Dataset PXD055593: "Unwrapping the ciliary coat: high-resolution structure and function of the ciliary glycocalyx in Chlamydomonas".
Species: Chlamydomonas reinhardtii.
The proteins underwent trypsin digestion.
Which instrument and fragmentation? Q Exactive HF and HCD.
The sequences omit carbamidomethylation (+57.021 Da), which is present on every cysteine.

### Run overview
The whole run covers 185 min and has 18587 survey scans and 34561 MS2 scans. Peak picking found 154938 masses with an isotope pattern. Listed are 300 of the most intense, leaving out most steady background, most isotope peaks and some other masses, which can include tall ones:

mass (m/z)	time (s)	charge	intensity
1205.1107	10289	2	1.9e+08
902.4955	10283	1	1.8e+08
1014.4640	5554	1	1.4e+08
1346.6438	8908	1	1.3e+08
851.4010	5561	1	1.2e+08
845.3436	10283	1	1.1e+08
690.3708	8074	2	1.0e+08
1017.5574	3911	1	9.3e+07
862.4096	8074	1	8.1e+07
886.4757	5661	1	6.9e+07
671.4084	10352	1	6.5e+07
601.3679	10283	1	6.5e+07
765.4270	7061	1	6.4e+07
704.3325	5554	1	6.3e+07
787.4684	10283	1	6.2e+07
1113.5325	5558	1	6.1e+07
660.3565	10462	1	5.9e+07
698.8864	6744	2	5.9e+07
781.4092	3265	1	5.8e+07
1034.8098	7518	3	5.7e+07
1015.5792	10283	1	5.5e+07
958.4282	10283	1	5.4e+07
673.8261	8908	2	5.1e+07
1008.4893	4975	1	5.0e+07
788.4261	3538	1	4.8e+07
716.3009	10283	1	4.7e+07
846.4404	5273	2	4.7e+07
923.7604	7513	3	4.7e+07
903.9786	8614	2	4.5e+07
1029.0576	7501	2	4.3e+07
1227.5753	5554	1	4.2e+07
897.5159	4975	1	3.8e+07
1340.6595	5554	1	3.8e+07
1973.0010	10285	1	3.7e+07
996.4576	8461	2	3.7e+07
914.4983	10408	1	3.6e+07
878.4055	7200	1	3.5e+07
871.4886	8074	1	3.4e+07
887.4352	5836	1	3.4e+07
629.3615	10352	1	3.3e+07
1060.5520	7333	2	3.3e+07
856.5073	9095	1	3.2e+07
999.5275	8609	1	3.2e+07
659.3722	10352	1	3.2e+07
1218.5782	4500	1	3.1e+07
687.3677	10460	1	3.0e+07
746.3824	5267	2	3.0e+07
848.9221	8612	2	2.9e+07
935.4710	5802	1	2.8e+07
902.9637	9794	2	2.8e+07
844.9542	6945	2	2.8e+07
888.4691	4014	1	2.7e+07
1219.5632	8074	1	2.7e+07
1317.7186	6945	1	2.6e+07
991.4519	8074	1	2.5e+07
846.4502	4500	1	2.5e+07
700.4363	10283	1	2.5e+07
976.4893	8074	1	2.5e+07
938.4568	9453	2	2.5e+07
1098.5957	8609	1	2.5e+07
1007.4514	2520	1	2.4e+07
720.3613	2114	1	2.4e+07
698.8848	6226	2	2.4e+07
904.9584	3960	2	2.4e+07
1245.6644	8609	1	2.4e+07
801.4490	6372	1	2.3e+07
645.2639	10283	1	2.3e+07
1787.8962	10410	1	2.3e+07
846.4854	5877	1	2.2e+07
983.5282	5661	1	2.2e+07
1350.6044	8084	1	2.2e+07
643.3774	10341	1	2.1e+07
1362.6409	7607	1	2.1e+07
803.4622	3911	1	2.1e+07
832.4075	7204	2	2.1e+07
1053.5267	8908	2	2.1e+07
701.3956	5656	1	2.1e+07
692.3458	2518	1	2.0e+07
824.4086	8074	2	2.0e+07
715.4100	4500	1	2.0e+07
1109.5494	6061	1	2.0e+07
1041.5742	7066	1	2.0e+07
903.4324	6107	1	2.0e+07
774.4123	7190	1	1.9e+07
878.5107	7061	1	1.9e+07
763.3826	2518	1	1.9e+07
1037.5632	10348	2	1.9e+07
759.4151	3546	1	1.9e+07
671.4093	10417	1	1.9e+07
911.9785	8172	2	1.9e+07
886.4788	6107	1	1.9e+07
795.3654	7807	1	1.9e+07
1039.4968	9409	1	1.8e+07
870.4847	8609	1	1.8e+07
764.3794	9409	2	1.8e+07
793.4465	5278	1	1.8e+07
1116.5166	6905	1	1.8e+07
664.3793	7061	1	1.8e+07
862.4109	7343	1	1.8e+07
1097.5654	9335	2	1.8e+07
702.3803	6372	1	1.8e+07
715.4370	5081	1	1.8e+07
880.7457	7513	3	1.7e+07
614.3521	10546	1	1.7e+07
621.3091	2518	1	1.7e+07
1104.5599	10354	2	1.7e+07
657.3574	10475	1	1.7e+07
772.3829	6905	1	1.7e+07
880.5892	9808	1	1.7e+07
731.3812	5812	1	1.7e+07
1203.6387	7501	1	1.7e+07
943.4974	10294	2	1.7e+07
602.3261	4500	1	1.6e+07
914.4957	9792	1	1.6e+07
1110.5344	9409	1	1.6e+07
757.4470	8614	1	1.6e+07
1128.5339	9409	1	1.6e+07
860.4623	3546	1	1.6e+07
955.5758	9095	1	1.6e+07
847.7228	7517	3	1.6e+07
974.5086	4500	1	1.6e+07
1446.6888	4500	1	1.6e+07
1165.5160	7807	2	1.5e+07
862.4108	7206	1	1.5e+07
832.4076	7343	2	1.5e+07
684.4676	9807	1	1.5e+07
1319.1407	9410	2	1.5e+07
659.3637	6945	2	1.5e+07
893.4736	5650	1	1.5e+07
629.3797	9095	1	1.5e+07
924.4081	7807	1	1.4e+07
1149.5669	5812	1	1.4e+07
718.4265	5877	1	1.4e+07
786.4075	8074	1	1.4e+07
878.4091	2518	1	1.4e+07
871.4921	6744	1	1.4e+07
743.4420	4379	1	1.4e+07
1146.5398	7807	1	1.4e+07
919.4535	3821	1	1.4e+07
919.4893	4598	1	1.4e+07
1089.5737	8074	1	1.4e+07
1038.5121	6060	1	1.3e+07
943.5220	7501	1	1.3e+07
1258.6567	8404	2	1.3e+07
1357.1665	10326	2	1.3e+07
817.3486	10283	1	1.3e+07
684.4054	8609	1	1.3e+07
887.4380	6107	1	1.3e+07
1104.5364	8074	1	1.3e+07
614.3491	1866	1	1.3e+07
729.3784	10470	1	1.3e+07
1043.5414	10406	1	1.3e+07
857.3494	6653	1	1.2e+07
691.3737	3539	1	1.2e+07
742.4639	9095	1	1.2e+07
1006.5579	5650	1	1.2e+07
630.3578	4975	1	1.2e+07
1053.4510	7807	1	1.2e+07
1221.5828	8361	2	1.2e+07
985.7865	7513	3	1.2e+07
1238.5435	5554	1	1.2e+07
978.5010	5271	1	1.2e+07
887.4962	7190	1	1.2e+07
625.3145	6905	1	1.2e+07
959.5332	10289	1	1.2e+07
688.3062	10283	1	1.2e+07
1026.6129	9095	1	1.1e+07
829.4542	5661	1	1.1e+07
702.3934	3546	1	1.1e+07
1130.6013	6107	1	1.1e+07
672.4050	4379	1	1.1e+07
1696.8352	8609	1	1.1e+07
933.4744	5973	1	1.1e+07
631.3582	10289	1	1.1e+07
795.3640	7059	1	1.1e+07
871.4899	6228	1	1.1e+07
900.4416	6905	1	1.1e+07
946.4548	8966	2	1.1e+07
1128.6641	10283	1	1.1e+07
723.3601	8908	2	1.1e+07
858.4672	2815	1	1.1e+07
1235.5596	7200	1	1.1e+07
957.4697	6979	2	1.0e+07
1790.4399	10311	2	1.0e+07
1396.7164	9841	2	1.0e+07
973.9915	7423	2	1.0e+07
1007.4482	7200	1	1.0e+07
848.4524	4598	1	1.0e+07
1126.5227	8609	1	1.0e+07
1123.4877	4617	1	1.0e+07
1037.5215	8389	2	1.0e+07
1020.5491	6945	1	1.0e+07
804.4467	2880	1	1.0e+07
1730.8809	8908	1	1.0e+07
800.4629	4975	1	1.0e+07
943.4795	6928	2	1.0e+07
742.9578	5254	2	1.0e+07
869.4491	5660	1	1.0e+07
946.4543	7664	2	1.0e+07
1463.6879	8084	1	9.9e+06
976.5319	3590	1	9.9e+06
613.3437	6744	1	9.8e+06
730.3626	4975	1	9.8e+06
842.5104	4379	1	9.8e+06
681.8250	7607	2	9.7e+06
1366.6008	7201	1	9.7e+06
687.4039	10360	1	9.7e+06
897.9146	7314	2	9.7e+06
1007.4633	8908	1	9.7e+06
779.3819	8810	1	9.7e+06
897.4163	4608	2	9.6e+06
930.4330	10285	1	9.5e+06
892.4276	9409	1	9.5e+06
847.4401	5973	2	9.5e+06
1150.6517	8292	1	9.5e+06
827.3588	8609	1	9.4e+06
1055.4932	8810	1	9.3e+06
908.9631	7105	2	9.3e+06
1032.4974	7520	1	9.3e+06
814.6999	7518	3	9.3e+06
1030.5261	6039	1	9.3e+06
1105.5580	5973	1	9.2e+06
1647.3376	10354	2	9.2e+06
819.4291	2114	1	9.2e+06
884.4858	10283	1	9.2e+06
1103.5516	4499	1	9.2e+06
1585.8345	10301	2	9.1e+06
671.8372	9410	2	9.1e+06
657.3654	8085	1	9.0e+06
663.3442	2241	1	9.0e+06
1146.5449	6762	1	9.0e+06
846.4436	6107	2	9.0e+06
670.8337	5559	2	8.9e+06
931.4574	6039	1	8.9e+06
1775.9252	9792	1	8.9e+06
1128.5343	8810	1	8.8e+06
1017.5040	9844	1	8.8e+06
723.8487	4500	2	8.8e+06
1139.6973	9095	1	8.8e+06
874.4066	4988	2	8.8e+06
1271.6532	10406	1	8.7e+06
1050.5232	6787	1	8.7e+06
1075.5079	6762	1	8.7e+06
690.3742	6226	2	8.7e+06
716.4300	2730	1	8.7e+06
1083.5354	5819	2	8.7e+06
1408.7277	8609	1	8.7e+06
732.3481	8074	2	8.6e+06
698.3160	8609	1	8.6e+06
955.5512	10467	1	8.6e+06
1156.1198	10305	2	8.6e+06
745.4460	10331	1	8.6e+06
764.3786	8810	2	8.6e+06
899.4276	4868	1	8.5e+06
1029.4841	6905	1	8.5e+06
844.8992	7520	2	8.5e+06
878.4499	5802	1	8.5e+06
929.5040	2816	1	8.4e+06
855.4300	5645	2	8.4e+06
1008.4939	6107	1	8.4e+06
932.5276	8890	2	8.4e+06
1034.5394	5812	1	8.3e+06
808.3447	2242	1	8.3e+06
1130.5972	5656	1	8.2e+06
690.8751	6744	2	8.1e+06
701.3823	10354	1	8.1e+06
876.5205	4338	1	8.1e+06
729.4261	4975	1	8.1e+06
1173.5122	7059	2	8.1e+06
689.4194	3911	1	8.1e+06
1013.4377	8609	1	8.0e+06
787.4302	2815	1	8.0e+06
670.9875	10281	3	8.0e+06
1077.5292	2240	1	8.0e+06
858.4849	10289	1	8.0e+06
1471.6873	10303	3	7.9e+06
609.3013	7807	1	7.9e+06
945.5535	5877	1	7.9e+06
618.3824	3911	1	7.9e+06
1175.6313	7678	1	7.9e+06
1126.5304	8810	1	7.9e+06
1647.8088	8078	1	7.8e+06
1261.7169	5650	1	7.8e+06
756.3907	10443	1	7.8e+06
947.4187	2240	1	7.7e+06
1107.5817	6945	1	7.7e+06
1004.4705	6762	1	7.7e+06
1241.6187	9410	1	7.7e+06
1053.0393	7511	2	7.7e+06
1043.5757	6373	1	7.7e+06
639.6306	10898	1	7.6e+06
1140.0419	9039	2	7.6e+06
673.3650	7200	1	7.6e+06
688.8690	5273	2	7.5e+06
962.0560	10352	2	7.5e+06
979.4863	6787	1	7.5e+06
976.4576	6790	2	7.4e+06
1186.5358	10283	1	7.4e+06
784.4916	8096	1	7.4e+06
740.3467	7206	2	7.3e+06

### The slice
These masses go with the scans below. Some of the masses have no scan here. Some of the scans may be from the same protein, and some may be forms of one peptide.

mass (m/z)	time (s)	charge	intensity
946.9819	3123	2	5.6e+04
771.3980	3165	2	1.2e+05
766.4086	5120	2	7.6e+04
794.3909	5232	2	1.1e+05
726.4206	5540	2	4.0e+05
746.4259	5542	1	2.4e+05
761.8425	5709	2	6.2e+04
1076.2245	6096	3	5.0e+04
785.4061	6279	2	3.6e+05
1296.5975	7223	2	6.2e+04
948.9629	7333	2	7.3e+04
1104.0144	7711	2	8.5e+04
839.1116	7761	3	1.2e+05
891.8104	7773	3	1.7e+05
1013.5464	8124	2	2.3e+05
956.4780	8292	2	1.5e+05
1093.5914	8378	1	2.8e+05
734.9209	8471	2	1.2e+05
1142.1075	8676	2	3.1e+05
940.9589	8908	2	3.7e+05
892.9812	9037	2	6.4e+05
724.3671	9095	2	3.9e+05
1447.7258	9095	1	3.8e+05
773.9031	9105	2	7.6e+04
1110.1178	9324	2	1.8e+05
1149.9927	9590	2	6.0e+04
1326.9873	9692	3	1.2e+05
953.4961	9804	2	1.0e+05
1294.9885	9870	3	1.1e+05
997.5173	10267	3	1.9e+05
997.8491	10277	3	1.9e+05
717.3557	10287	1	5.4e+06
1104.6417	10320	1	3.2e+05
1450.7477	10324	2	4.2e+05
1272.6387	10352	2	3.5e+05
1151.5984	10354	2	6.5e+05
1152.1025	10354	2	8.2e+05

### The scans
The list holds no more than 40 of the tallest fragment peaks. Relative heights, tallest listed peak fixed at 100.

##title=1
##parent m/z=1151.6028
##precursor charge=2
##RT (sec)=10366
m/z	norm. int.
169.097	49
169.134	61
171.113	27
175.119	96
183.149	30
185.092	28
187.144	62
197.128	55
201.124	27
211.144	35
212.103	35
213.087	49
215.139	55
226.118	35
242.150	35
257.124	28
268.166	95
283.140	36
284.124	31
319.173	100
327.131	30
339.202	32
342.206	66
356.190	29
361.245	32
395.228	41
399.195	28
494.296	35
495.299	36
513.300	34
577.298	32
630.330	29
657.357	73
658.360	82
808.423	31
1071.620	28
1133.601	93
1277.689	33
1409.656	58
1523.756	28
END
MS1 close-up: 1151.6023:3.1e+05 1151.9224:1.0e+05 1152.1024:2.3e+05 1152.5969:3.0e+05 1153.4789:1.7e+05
Fragment ions: nothing assigned
Assignment: unidentified

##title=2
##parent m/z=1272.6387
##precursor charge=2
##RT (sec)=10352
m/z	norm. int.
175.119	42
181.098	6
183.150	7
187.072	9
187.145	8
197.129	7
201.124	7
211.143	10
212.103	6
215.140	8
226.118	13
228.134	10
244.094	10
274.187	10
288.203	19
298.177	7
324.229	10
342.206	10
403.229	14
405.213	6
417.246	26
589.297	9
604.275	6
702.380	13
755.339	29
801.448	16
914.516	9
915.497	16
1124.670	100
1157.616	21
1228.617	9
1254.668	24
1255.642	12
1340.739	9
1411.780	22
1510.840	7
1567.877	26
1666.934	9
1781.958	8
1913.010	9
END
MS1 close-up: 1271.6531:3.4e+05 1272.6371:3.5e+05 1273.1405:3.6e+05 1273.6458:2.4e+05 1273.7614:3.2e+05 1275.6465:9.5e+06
Fragment ions: 1124.670 y10, 175.119 y1, 1567.877 y15, 417.246 y3, 1411.780 y13, 288.203 y2, 801.448 y7, 702.380 y6, 244.094 int. GEG, 211.143 int. PL, 228.134 int. GGI, 324.229 int. PLI, 187.072 int. GE, 1666.934 y16, 1340.739 y12, 589.297 y5, 1913.010 y18, 1781.958 y17, 1510.840 y14, 183.150 int. PL-CO
Assignment: MSGEGGIMDVGVATDPLIVLGDELR (near certain, 99%)

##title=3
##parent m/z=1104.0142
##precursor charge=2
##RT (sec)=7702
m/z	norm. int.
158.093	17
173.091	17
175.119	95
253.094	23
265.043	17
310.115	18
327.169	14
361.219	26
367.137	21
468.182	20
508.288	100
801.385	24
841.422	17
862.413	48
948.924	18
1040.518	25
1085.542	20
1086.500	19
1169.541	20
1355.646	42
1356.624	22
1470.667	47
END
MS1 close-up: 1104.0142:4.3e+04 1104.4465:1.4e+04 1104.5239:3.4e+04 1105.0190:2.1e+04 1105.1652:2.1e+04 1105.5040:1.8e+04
Fragment ions: 508.288 y4, 175.119 y1, 1470.667 y13, 1355.646 y12, 1040.518 y10, 253.094 int. HD, 367.137 int. GGHD, 310.115 int. GHD, 158.093 y1-NH3, 841.422 y7
Assignment: LGVDTGGHDWEGAAFADAYVR (very likely, 90%)

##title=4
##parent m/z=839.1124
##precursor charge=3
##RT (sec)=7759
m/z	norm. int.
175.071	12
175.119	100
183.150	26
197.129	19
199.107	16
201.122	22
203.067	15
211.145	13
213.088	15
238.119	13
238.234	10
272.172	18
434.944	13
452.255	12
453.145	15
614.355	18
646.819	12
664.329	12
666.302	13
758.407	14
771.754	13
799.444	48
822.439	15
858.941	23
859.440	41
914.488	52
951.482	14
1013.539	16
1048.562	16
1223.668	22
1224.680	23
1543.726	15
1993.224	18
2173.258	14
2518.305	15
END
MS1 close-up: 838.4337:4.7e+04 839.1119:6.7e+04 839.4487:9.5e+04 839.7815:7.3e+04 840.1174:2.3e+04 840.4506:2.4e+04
Fragment ions: 175.119 y1, 914.488 y17²⁺, 799.444 y8, 859.440 b15²⁺ isotope, 183.150 int. PI-CO, 858.941 b15²⁺, 1224.680 y12 isotope, 201.122 int. LS, 1223.668 y12, 614.355 y6, 1013.539 y10, 1048.562 y19-NH3²⁺, 199.107 int. PT, 203.067 b2, 951.482 b17²⁺, 771.754 y21³⁺, 211.145 int. PI, 646.819 b11²⁺, 175.071 a2
Assignment: SDLSERPGFFRPIVDANPTGIAR (very likely, 90%)

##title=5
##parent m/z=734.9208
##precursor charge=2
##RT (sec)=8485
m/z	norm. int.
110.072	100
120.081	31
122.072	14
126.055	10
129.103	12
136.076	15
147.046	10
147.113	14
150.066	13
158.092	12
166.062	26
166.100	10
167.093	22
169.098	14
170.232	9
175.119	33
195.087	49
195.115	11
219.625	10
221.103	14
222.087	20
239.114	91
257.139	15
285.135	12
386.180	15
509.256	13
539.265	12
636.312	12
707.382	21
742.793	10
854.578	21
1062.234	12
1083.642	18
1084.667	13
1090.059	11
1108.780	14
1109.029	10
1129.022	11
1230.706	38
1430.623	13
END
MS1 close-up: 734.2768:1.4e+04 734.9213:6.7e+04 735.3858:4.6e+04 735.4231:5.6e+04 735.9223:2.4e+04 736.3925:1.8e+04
Fragment ions: 110.072 imm. H, 239.114 b2, 1230.706 y10, 175.119 y1, 120.081 imm. F, 854.578 y7, 1083.642 y9, 386.180 b3, 257.139 int. HF-CO, 221.103 b2-H2O, 158.092 y1-NH3, 285.135 int. HF
Assignment: THFNDQLVLLLR (very likely, 90%)

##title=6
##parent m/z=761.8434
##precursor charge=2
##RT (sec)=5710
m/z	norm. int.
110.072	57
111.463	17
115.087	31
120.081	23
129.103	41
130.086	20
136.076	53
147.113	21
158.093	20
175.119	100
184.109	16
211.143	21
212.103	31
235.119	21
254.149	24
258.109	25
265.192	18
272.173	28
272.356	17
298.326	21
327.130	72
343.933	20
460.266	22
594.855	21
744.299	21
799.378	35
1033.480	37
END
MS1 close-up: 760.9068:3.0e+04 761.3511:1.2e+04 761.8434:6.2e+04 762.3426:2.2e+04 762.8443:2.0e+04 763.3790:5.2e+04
Fragment ions: 175.119 y1, 327.130 b3, 110.072 imm. H, 136.076 imm. Y, 1033.480 y8, 799.378 y6, 212.103 b2, 120.081 imm. F, 235.119 int. PH, 158.093 y1-NH3, 184.109 a2
Assignment: PNDYPHYEFNAR (likely, 80%)

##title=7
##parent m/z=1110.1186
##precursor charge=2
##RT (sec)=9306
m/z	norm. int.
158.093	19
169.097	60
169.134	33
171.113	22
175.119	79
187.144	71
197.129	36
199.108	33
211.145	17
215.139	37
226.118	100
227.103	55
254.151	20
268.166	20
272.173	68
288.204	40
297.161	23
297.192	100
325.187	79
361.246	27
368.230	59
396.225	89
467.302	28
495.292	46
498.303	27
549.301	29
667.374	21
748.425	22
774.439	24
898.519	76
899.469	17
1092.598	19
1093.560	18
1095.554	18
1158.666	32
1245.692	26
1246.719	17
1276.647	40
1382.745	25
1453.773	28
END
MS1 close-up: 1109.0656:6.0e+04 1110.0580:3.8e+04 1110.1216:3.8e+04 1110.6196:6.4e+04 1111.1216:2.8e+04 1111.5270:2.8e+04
Fragment ions: 226.118 b3, 297.192 a4, 396.225 b5, 325.187 b4, 169.097 b2, 368.230 a5, 495.292 b6, 1158.666 y10, 1453.773 y13, 361.246 y3, 498.303 y4, 1245.692 y11, 1382.745 y12, 667.374 b8
Assignment: PAGVAVATVAHSPLSSLYHTLK (near certain, 99%)

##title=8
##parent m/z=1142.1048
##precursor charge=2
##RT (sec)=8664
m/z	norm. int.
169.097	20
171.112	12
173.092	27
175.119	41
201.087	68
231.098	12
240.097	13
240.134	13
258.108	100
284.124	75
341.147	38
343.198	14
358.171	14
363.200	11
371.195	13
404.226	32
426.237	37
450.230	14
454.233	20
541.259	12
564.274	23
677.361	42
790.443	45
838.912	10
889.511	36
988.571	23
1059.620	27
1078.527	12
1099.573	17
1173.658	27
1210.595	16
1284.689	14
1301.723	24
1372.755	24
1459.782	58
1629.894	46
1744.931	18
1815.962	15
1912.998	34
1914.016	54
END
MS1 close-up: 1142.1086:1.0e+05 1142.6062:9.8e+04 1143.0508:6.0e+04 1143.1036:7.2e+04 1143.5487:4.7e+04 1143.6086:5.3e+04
Fragment ions: 258.108 b3, 284.124 int. PAD, 201.087 b2, 1459.782 y14, 1914.016 y19 isotope, 1629.894 y16, 790.443 y7, 677.361 y6, 175.119 y1, 341.147 int. PADG, 889.511 y8, 1912.998 y19, 173.092 a2, 1059.620 y10, 1173.658 y11, 1372.755 y13, 1301.723 y12, 564.274 y5, 988.571 y9, 169.097 int. PA, 454.233 int. PADGL, 1744.931 y17, 1815.962 y18, 450.230 y4, 1284.689 y12-NH3, 343.198 a4, 240.097 b3-H2O, 371.195 b4, 171.112 int. GL, 541.259 int. PADGLS, 363.200 y3
Assignment: AEGLPADGLSAQNAVVILNSTSR (near certain, 99%)

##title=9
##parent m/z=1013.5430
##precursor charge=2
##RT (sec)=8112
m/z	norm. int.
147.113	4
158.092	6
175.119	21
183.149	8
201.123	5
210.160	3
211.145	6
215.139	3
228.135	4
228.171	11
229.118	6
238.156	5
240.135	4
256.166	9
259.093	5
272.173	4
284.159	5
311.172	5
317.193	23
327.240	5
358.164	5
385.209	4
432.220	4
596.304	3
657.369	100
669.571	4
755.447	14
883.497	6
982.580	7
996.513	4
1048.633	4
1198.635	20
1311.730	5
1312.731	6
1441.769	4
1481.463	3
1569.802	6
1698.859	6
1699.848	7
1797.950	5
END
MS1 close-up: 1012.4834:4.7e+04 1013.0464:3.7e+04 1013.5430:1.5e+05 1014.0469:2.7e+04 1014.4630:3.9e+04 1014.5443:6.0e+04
Fragment ions: 317.193 y3, 175.119 y1, 1198.635 y11, 755.447 y7, 228.171 b2, 982.580 y9, 211.145 b2-NH3, 158.092 y1-NH3, 1698.859 y15, 883.497 y8, 229.118 int. VE, 1312.731 y12 isotope, 1569.802 y14, 1311.730 y12, 201.123 int. LS, 327.240 b3, 259.093 int. EE, 358.164 int. VEE, 1797.950 y16, 228.135 int. VQ, 432.220 y4, 210.160 b2-H2O
Assignment: VKVEEELSEVQPLIDAAR at M+1 (near certain, 99%)

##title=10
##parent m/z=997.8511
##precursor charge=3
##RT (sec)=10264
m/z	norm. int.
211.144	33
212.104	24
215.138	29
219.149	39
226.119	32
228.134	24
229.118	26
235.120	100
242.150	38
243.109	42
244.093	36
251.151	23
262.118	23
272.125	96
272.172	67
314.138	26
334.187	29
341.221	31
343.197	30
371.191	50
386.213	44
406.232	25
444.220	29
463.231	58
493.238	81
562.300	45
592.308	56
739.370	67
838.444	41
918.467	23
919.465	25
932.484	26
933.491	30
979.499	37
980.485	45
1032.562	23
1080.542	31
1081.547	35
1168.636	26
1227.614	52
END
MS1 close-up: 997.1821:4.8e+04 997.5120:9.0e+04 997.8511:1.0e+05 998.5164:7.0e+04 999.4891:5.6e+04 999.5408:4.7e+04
Fragment ions: 272.125 b3, 493.238 y5, 739.370 y7, 463.231 int. PHVE, 592.308 y6, 1227.614 y11, 371.191 b4, 562.300 int. PHVEV, 838.444 y8, 1081.547 y10 isotope, 1080.542 y10, 341.221 int. VLQ, 343.197 a4, 933.491 b9 isotope, 334.187 int. VPH, 932.484 b9
Assignment: AEAVVPHVEVLQDEFVFNQVFVGSSSR at M+2 (very likely, 85%)

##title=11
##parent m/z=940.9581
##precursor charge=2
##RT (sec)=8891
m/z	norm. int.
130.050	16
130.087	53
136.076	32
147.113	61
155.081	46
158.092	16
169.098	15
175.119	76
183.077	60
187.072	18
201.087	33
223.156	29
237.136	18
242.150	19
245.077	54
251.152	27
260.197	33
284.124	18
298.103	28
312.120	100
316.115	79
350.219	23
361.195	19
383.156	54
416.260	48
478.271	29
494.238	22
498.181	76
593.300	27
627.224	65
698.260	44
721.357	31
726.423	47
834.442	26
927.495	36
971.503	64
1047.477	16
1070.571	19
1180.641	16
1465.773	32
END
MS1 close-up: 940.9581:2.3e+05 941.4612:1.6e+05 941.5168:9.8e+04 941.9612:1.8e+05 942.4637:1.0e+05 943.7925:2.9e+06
Fragment ions: 312.120 b3, 316.115 int. EAD, 498.181 b5, 627.224 b6, 971.503 y8, 147.113 y1, 183.077 b2, 245.077 int. DE, 383.156 b4, 130.087 y1-NH3, 155.081 a2, 698.260 b7, 260.197 y2, 201.087 int. AE, 721.357 y6, 223.156 int. HI-CO, 478.271 y4, 298.103 int. EAD-H2O, 593.300 y5, 251.152 int. HI, 834.442 y7, 350.219 int. LVH, 494.238 int. HIQD, 242.150 int. IQ, 1070.571 y9, 187.072 int. AD, 237.136 int. VH, 284.124 a3, 1047.477 b10
Assignment: (-17.03)-QAEADEALVHIQDSMLK (near certain, 99%)

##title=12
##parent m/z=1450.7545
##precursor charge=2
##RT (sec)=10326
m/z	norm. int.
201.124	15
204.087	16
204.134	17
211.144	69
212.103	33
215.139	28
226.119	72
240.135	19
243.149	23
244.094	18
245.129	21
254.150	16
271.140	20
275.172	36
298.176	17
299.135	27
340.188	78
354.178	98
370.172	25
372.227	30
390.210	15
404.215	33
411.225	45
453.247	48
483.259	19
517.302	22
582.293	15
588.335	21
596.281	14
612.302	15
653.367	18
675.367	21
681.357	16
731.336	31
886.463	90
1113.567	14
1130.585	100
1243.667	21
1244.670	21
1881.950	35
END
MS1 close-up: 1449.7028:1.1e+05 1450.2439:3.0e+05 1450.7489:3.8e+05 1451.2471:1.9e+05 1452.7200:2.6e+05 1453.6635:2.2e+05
Fragment ions: 1130.585 y11, 354.178 int. PQQ, 886.463 y9, 340.188 int. PLE, 453.247 int. PQQV, 411.225 int. PLEA, 275.172 y3, 404.215 y4, 731.336 int. PQQVYD, 299.135 int. PNS, 370.172 int. PNSA, 517.302 y5, 1244.670 y12 isotope, 675.367 y7, 588.335 y6, 1243.667 y12, 271.140 b3, 483.259 int. PNSAL, 681.357 b7, 201.124 y2-NH3, 612.302 int. PNSALE, 1113.567 y11-NH3
Assignment: GNVPLEAPQQVYDLMLPFPNSALEGAK at M+2 (very likely, 85%)

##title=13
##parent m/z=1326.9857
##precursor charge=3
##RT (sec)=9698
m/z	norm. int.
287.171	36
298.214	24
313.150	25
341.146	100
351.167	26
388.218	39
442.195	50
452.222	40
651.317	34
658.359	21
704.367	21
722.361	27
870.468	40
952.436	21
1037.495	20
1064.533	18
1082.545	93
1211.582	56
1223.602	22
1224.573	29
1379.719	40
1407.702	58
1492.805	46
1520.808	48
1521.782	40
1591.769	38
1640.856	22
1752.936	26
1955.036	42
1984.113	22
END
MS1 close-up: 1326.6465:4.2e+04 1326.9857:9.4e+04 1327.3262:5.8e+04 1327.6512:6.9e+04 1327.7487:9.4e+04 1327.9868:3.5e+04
Fragment ions: 341.146 int. PGAD, 1082.545 b10, 1407.702 b13, 1211.582 b11, 442.195 int. PSQE, 1520.808 b14, 1492.805 a14, 1379.719 a13, 870.468 b8, 452.222 y4, 388.218 y4-CH4SO, 1591.769 y15-CH4SO, 287.171 y3-CH4SO, 651.317 y6, 722.361 y7, 351.167 y3, 313.150 int. PSQ, 298.214 b3, 704.367 b13²⁺, 658.359 y7-CH4SO, 1037.495 y10-CH4SO, 1064.533 b10-H2O
Assignment: ALIEGETRPDEPVLFITTPGADPSQELSEYAAQTM(+15.99)GK at M+1 (likely, 80%); or ALIEGETRPDEPVLFITTPGADPSQ(+0.98)ELSEYAAQTM(+15.99)GK (long shot, 10%)

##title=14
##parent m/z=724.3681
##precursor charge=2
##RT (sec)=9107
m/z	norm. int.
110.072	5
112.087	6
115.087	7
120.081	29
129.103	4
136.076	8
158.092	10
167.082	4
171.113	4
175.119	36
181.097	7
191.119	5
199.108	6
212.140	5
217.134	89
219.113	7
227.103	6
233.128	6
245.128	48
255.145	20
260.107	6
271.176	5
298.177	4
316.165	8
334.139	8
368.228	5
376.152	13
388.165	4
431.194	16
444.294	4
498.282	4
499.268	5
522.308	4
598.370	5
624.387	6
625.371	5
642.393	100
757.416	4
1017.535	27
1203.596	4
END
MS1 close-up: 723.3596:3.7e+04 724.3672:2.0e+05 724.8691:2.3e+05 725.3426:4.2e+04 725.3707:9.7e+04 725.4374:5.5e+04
Fragment ions: 642.393 y6, 217.134 a2, 245.128 b2, 175.119 y1, 120.081 imm. F, 1017.535 y9, 431.194 b4, 376.152 int. DPY, 158.092 y1-NH3, 316.165 b3, 136.076 imm. Y, 334.139 int. FAD, 181.097 int. PT-H2O, 219.113 int. FA, 624.387 y6-H2O, 199.108 int. PT, 112.087 imm. R-NH3, 625.371 y6-NH3, 271.176 y2-NH3, 191.119 int. FA-CO, 298.177 int. PTV, 1203.596 y11, 444.294 y4, 757.416 y7, 171.113 int. GL
Assignment: PFADPYDPTVGLR (near certain, 99%)

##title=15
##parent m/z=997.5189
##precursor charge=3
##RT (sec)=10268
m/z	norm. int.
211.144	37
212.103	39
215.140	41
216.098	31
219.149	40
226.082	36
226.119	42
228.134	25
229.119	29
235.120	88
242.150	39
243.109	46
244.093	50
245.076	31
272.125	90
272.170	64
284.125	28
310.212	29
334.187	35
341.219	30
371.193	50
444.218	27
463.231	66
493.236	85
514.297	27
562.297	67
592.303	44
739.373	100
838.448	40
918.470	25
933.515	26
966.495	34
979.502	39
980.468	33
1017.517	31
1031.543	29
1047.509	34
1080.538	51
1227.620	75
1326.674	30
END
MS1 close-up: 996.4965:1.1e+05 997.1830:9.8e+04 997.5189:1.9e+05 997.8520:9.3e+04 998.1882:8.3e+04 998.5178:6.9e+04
Fragment ions: 739.373 y7, 272.125 b3, 493.236 y5, 1227.620 y11, 562.297 int. PHVEV, 463.231 int. PHVE, 1080.538 y10, 371.193 b4, 592.303 y6, 838.448 y8, 334.187 int. VPH, 966.495 y9, 1326.674 y12, 341.219 int. VLQ, 1031.543 b10
Assignment: AEAVVPHVEVLQDEFVFNQVFVGSSSR at M+1 (very likely, 85%)

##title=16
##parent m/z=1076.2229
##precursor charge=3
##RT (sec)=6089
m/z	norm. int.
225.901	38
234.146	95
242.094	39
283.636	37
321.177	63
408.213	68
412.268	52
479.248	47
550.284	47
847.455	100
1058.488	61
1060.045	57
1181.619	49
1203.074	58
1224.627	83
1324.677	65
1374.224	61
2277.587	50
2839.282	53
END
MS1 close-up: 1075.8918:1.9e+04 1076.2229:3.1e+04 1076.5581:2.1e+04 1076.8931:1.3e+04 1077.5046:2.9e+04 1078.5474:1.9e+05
Fragment ions: 847.455 b17²⁺, 234.146 y2, 1224.627 b13, 408.213 y4, 321.177 y3, 1374.224 b29²⁺, 1060.045 b21²⁺, 412.268 b4, 1181.619 b24²⁺, 550.284 y6, 479.248 y5
Assignment: AALRPAGASTNVDEALRPQEATAAATAAAASSSK at M+1 (very likely, 90%)

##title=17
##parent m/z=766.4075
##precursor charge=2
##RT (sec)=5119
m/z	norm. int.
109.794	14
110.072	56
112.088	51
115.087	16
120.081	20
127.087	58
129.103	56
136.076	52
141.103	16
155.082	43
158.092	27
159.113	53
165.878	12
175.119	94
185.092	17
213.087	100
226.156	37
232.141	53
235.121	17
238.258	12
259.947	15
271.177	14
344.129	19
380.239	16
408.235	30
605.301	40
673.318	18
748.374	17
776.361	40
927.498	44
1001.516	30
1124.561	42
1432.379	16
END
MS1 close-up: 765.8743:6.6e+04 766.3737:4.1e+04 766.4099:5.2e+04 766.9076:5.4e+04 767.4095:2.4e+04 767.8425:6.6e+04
Fragment ions: 175.119 y1, 127.087 a2, 112.088 imm. R-NH3, 927.498 b9, 155.082 b2, 1124.561 y10, 605.301 y5, 408.235 b4, 158.092 y1-NH3, 380.239 a4
Assignment: GPPRPPPLDSQTNR (very likely, 85%)

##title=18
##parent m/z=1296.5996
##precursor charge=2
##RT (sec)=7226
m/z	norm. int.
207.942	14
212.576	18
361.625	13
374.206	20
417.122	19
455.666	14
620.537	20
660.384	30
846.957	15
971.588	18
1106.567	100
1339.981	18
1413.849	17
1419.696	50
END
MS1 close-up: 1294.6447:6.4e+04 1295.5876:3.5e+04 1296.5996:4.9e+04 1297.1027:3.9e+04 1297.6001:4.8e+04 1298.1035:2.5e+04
Fragment ions: 1106.567 y10, 1419.696 y13, 660.384 y6, 417.122 int. DDDA
Assignment: SKVDDDAAANADPTDPYADVIMAAR (toss-up, 60%)

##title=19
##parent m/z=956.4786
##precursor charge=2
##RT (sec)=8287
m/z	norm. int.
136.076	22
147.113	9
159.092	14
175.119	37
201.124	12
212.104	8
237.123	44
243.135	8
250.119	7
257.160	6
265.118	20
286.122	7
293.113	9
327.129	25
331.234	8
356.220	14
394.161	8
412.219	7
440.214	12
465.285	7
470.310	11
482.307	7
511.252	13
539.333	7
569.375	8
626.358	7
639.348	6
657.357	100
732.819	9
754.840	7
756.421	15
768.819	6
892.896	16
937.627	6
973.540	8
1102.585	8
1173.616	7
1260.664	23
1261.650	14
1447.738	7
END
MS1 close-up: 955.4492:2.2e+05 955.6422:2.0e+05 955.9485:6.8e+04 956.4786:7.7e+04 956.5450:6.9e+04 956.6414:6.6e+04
Fragment ions: 237.123 a2, 175.119 y1, 1260.664 y12, 136.076 imm. Y, 265.118 b2, 159.092 imm. W, 394.161 b3, 1102.585 y10, 973.540 y9, 482.307 y4, 1173.616 y11, 626.358 y6, 539.333 y5, 465.285 y4-NH3
Assignment: TYEAWSAEYLASGPPIR at M+1 (near certain, 99%)

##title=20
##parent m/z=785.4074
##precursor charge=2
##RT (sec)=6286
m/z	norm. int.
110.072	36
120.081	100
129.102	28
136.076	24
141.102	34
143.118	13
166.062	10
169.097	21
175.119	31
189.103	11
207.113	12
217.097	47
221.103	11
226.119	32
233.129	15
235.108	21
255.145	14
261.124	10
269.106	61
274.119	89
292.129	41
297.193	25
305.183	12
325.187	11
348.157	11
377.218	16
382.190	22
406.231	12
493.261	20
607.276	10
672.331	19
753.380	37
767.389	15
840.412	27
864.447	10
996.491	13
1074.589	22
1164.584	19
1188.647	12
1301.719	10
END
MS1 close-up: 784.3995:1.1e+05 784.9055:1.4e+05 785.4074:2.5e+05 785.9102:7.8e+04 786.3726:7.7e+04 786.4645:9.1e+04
Fragment ions: 120.081 imm. F, 274.119 b3-H2O, 217.097 b2-H2O, 292.129 b3, 753.380 y7, 141.102 int. PA-CO, 226.119 int. PAG, 129.102 y1-H2O, 840.412 y8, 136.076 imm. Y, 235.108 b2, 169.097 int. PA, 493.261 y5, 1164.584 y12, 233.129 int. PY-CO, 996.491 y10, 207.113 a2, 406.231 y4, 305.183 y3, 348.157 int. SPY, 325.187 int. PAGV, 261.124 int. PY, 607.276 int. PYSTGT
Assignment: FSGLPAGVSPYSTGTK at M+1 (very likely, 90%)

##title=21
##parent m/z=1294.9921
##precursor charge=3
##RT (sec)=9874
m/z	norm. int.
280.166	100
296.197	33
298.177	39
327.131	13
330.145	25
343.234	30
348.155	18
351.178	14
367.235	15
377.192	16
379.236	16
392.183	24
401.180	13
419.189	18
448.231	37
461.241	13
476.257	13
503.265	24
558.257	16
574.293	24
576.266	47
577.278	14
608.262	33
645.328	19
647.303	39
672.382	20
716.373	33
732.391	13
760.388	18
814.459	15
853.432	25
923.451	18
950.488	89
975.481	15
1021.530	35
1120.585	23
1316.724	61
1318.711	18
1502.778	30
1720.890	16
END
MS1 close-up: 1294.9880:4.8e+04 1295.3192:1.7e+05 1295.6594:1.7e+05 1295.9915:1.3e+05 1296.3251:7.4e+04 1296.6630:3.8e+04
Fragment ions: 280.166 int. PVT-H2O, 950.488 y9, 1316.724 y13, 576.266 int. PYSLD, 647.303 b6, 298.177 int. PVT, 448.231 int. PHAAA, 1021.530 y10, 608.262 int. PHAAAC, 716.373 y7, 296.197 int. PVV, 343.234 y3, 1502.778 y15, 330.145 int. PYS-H2O, 853.432 y8, 503.265 y4, 392.183 int. DLY, 574.293 y5, 1120.585 y11, 645.328 y6, 760.388 b7, 419.189 b4, 923.451 b8, 348.155 int. PYS, 377.192 int. APHA, 1720.890 y17, 367.235 int. PVVA, 351.178 int. HAAA, 401.180 b4-H2O, 461.241 int. PYSL, 732.391 a7
Assignment: APYSLDLYITNQEEEPVTVAFGEPVVAPHAAACPVK (very likely, 90%)

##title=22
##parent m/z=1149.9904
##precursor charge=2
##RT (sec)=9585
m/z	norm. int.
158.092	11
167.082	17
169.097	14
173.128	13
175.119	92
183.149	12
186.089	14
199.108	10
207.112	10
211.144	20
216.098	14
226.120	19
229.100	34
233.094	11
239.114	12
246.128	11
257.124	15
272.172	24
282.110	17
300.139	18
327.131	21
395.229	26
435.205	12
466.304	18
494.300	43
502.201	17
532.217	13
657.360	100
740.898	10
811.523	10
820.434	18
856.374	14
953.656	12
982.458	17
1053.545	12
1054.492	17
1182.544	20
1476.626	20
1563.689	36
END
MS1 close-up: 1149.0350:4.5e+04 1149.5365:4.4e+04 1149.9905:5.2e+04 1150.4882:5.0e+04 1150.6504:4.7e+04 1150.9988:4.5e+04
Fragment ions: 175.119 y1, 1563.689 y13, 1476.626 y12, 1182.544 y10, 300.139 int. PMA, 502.201 b5, 982.458 y8, 282.110 b3-H2O, 158.092 y1-NH3
Assignment: DSPMAYASYMEAPLYMTSDR (very likely, 90%)

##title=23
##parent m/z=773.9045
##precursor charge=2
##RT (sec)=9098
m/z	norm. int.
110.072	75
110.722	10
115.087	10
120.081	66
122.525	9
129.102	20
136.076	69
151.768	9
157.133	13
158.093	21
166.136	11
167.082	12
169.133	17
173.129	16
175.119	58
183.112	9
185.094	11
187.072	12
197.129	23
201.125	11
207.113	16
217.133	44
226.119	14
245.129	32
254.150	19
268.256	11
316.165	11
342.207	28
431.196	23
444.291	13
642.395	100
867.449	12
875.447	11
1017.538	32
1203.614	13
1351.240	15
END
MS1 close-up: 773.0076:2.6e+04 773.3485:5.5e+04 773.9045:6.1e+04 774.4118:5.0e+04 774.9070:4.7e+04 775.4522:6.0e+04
Against scan 14, this peptide measures about 99.07 Da heavier. Shared peaks include that scan's y1, y4, y6, y9 and y11.
Fragment ions: 642.395 y6, 136.076 imm. Y, 120.081 imm. F, 175.119 y1, 217.133 int. PF-CO, 245.129 int. PF, 1017.538 y9, 431.196 int. PFAD, 197.129 b2, 158.093 y1-NH3, 169.133 a2, 173.129 int. TV-CO, 444.291 y4, 1203.614 y11, 187.072 int. AD, 201.125 int. TV, 316.165 int. PFA, 183.112 int. TV-H2O
Assignment: VPFADPYDPTVGLR (very likely, 85%)

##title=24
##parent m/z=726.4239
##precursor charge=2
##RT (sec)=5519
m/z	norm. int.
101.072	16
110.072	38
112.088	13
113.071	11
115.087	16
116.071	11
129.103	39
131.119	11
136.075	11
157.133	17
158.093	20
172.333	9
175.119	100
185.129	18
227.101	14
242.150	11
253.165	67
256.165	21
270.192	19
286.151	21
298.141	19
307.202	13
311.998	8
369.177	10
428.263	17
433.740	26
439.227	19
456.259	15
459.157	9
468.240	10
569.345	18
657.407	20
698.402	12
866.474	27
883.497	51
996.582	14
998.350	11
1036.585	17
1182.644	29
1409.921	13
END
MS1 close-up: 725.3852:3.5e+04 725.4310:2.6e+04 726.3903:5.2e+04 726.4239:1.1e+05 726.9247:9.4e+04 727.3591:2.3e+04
Fragment ions: 175.119 y1, 253.165 b2-NH3, 883.497 y8, 1182.644 y11, 866.474 b8, 433.740 b8²⁺, 286.151 y2-NH3, 657.407 y6, 158.093 y1-NH3, 298.141 int. PEA, 439.227 b4-NH3, 270.192 b2, 185.129 int. AL, 569.345 b5, 1036.585 b10, 157.133 int. AL-CO, 428.263 a4, 101.072 imm. Q, 456.259 b4, 996.582 y9, 227.101 int. PE, 112.088 imm. R-NH3, 242.150 int. LQ
Assignment: LRGELPEAVALQR (near certain, 99%)

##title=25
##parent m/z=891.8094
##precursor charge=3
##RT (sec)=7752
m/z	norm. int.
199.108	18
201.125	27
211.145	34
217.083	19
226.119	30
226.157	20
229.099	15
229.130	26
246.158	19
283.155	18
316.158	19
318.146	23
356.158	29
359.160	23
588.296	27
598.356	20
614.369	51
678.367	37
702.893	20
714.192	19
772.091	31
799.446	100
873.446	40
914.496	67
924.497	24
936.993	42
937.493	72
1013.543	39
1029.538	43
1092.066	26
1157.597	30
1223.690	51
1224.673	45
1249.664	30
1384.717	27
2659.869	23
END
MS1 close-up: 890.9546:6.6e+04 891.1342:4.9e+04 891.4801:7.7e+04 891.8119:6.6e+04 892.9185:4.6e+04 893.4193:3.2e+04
Fragment ions: 799.446 y8, 937.493 b17²⁺ isotope, 914.496 y17²⁺, 614.369 y6, 1223.690 y12, 1029.538 b19²⁺, 936.993 b17²⁺, 1013.543 y10, 211.145 int. PI, 226.119 b3-H2O, 1249.664 y23-NH3²⁺, 201.125 int. LS, 1092.066 y20-NH3²⁺, 229.130 y2-NH3, 359.160 b4, 246.158 y2, 217.083 int. SE, 199.108 int. PT
Assignment: GVSDLSERPGFFRPIVDANPTGIAR at M+2 (very likely, 90%)

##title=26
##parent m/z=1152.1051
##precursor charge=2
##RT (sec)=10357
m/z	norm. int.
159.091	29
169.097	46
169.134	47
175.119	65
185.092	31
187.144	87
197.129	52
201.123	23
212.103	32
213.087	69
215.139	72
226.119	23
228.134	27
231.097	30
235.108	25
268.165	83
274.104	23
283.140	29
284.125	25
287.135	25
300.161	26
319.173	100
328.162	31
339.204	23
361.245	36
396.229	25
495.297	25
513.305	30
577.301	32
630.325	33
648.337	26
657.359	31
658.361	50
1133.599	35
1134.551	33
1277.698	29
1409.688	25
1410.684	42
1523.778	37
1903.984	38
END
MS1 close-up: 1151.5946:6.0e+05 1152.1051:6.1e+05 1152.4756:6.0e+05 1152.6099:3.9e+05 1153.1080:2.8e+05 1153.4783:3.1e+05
Fragment ions: 319.173 y3, 268.165 int. APV, 175.119 y1, 1410.684 y14, 1903.984 y19, 1523.778 y15, 577.301 b8-H2O, 328.162 b5, 283.140 int. GGAP, 228.134 int. LGG, 648.337 b9-H2O, 339.204 int. APVA, 226.119 int. GAP
Assignment: AAAGGAPVALLGGLIMQ(+0.98)GATFDGSR at M+1 (toss-up, 45%)

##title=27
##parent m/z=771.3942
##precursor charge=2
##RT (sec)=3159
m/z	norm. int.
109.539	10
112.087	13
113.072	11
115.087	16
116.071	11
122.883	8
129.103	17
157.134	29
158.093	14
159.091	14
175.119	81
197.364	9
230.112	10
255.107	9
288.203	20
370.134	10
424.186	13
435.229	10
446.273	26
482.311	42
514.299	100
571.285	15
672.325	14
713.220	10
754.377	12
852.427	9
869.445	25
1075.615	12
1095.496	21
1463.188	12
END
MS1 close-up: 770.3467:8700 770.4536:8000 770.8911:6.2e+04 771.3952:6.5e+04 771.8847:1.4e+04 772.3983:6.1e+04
Fragment ions: 175.119 y1, 157.134 a2, 446.273 y4, 869.445 y9, 1095.496 b11, 571.285 b5, 158.093 y1-NH3, 672.325 b6, 424.186 int. PPGGD, 112.087 imm. R-NH3, 754.377 y8-H2O, 435.229 y9²⁺, 852.427 y9-NH3
Assignment: ALDRDTPPGGDVTAR at M+1 (very likely, 85%)

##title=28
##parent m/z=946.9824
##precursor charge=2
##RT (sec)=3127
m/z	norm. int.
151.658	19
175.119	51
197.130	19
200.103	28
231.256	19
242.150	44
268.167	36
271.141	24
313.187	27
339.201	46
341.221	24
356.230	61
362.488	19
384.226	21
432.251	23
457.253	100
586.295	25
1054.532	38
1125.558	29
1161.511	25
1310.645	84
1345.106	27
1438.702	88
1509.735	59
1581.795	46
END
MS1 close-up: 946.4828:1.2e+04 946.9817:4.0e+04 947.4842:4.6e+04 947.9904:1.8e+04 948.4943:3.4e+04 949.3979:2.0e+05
Fragment ions: 457.253 y4, 1438.702 y16, 1310.645 y14, 356.230 a5, 1509.735 y17, 175.119 y1, 242.150 b3, 1054.532 y10, 1125.558 y11, 200.103 int. AAG, 313.187 b4, 586.295 y5, 271.141 int. AAAG, 384.226 b5
Assignment: AGLAAAGAGGAAGGPEKEPANR (very likely, 90%)

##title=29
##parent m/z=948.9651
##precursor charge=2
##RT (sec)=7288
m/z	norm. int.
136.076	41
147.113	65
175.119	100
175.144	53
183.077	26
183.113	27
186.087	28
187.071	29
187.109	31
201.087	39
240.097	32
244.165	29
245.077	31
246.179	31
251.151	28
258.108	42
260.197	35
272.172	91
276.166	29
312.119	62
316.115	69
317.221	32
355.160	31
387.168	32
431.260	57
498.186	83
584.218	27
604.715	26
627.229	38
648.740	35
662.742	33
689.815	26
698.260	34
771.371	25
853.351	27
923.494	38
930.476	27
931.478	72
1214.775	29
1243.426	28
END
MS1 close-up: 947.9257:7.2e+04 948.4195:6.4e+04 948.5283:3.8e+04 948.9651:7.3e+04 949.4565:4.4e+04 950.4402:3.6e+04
Compared with scan 11, the neutral mass is about 16.01 Da heavier. The peaks in common include that scan's b2, b3, b5, b6, b7, y1 and y2.
Fragment ions: 498.186 b5, 316.115 int. EAD, 147.113 y1, 312.119 b3, 627.229 b6, 923.494 y8-CH4SO, 260.197 y2, 698.260 b7, 183.077 b2
Assignment: (-17.03)-QAEADEALVHIQDSM(+15.99)LK (very likely, 90%)

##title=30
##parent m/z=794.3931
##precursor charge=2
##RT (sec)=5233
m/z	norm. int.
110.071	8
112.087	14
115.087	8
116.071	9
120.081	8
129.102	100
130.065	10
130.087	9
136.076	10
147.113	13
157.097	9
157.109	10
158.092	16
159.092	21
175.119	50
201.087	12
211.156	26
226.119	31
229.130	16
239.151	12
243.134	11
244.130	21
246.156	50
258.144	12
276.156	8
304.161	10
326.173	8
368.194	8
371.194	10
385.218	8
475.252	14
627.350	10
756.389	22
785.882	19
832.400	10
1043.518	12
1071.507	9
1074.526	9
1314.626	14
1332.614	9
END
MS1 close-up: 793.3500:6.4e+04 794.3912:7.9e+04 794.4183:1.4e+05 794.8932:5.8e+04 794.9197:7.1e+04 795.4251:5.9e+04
Fragment ions: 246.156 y2, 175.119 y1, 756.389 b6, 159.092 imm. W, 785.882 prec-NH3²⁺, 229.130 y2-NH3, 158.092 y1-NH3, 112.087 imm. R-NH3, 1043.518 a8, 201.087 int. EA, 239.151 b2-NH3, 243.134 int. EL, 832.400 y7, 627.350 b5, 157.109 y1-H2O, 1074.526 y9, 1332.614 y11, 1071.507 b8, 368.194 b3-NH3, 385.218 b3
Assignment: RVEELEWEAAEAR (near certain, 99%)

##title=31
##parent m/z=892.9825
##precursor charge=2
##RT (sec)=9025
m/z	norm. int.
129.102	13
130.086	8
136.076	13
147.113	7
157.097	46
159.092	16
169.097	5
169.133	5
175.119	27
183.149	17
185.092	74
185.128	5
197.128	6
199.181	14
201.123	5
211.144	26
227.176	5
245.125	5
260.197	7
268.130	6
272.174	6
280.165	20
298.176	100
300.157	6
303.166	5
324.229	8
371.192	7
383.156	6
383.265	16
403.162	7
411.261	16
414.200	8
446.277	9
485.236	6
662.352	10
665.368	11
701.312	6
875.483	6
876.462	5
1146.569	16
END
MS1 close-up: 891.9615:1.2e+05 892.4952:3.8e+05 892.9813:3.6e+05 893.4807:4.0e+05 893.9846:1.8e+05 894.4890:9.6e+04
Fragment ions: 298.176 b3, 185.092 b2, 157.097 a2, 211.144 int. PL, 280.165 b3-H2O, 183.149 int. PL-CO, 383.265 a4, 411.261 b4, 1146.569 y10, 159.092 imm. W, 199.181 int. LI-CO, 129.102 y1-H2O, 662.352 y5, 446.277 y3, 130.086 y1-NH3, 414.200 int. PSTQ, 324.229 int. PLI, 147.113 y1, 260.197 y2, 403.162 int. SEW, 485.236 int. PSTQA, 227.176 int. LI
Assignment: SPLIIDPSTQASEWLK (near certain, 99%)

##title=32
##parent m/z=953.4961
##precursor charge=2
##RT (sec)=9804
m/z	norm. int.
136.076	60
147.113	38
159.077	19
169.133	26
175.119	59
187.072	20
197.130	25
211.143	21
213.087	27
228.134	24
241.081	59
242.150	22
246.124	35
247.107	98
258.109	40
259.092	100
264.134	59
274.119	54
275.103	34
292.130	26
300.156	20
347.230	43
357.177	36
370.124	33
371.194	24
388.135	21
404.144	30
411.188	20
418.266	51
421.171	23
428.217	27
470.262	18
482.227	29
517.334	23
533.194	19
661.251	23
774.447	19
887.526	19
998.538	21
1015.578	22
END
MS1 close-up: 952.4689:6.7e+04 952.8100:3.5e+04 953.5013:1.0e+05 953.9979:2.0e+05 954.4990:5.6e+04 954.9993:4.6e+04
Fragment ions: 259.092 int. EE, 136.076 imm. Y, 241.081 int. EE-H2O, 264.134 a2, 274.119 b2-H2O, 418.266 y4, 347.230 y3, 258.109 int. DAA, 147.113 y1, 357.177 int. QLD, 275.103 b2-NH3, 370.124 int. EEE-H2O, 404.144 b3-NH3, 428.217 int. QLDA, 292.130 b2, 371.194 int. LDAA, 228.134 int. VQ, 661.251 b5-H2O, 517.334 y5, 421.171 b3, 1015.578 y10, 242.150 int. QL, 998.538 y10-NH3, 388.135 int. EEE, 187.072 int. DA, 300.156 int. LDA, 887.526 y9, 533.194 b4-NH3, 159.077 int. AS, 774.447 y8, 470.262 int. ELVQ
Assignment: QYEEELVQLDAAVASLK (near certain, 99%)

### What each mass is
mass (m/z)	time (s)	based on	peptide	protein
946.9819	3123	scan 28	AGLAAAGAGGAAGGPEKEPANR	Calponin-homology (CH) domain-containing protein (A0A2K3CP55)
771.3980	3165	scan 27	ALDRDTPPGGDVTAR at M+1	DHC1B
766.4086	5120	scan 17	GPPRPPPLDSQTNR	Spermatogenesis-associated protein 17 (A0A2K3D8V0)
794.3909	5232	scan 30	RVEELEWEAAEAR	PLAT domain-containing protein (A0A2K3DWS6)
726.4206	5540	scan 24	LRGELPEAVALQR	Uncharacterized protein (A0A2K3DN83)
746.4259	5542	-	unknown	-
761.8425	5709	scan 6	PNDYPHYEFNAR (uncertain)	DHC1B, if the peptide is right
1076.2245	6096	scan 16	AALRPAGASTNVDEALRPQEATAAATAAAASSSK at M+1	PLAT domain-containing protein (A0A2K3DWS6)
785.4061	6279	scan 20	FSGLPAGVSPYSTGTK at M+1	Uncharacterized protein (A0A2K3D7C7)
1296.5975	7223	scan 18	SKVDDDAAANADPTDPYADVIMAAR (uncertain)	Calponin-homology (CH) domain-containing protein (A0A2K3CP55), if the peptide is right
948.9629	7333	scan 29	(-17.03)-QAEADEALVHIQDSM(+15.99)LK	DHC1B
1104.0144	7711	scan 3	LGVDTGGHDWEGAAFADAYVR	DHC1B
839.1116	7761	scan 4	SDLSERPGFFRPIVDANPTGIAR	DHC1B
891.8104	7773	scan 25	GVSDLSERPGFFRPIVDANPTGIAR at M+2	DHC1B
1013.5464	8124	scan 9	VKVEEELSEVQPLIDAAR at M+1	DHC1B
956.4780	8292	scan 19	TYEAWSAEYLASGPPIR at M+1	DHC1B
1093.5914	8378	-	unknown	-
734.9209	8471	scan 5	THFNDQLVLLLR	DHC1B
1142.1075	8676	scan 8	AEGLPADGLSAQNAVVILNSTSR	DHC1B
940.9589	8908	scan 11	(-17.03)-QAEADEALVHIQDSMLK	DHC1B
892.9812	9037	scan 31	SPLIIDPSTQASEWLK	DHC1B
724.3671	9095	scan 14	PFADPYDPTVGLR	Spermatogenesis-associated protein 17 (A0A2K3D8V0)
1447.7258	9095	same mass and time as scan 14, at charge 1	PFADPYDPTVGLR	Spermatogenesis-associated protein 17 (A0A2K3D8V0)
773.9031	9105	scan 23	VPFADPYDPTVGLR	Spermatogenesis-associated protein 17 (A0A2K3D8V0)
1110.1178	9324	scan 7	PAGVAVATVAHSPLSSLYHTLK	DHC1B
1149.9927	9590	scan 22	DSPMAYASYMEAPLYMTSDR	DHC1B
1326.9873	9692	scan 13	ALIEGETRPDEPVLFITTPGADPSQELSEYAAQTM(+15.99)GK at M+1 (uncertain)	DHC1B
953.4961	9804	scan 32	QYEEELVQLDAAVASLK	DHC1B
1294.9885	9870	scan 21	APYSLDLYITNQEEEPVTVAFGEPVVAPHAAACPVK	Calponin-homology (CH) domain-containing protein (A0A2K3CP55)
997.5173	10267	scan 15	AEAVVPHVEVLQDEFVFNQVFVGSSSR at M+1	Calponin-homology (CH) domain-containing protein (A0A2K3CP55)
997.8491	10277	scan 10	AEAVVPHVEVLQDEFVFNQVFVGSSSR at M+2	Calponin-homology (CH) domain-containing protein (A0A2K3CP55)
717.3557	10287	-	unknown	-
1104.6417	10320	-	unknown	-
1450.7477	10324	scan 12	GNVPLEAPQQVYDLMLPFPNSALEGAK at M+2	Calponin-homology (CH) domain-containing protein (A0A2K3CP55)
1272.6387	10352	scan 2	MSGEGGIMDVGVATDPLIVLGDELR	DHC1B
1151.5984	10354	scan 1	unknown	-
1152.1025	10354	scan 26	AAAGGAPVALLGGLIMQ(+0.98)GATFDGSR at M+1 (only a guess)	DHC1B, if the peptide is right

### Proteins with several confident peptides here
- Scans 2, 3, 4, 5, 7, 8, 9, 11, 13, 19, 22, 25, 27, 29, 31 and 32: 15 peptides of Cytoplasmic dynein 2 heavy chain 1 (DHC1B, Q9SMH5). These scans cover residues 96-117, 332-352, 628-639, 869-893, 2272-2296, 2945-2961, 2988-3005, 3145-3161, 3271-3309, 3549-3563, 3723-3759, 3856-3872 and 4284-4303 of its 4334 residues. Scans 6 and 26 may belong here too.
- Scans 10, 12, 15, 21 and 28: 4 peptides of Calponin-homology (CH) domain-containing protein (CHLRE_17g704300v5, A0A2K3CP55). These scans cover residues 955-981, 1147-1182, 1945-1971 and 2916-2937 of its 2939 residues. Scan 18 may belong here too.
- Scans 14, 17 and 23: 3 peptides of Spermatogenesis-associated protein 17 (CHLRE_11g482300v5, A0A2K3D8V0). These scans cover residues 363-376 and 379-392 of its 427 residues.
- Scans 16 and 30: 2 peptides of PLAT domain-containing protein (CHLRE_03g166800v5, A0A2K3DWS6). These scans cover residues 1019-1031 and 1756-1789 of its 1904 residues.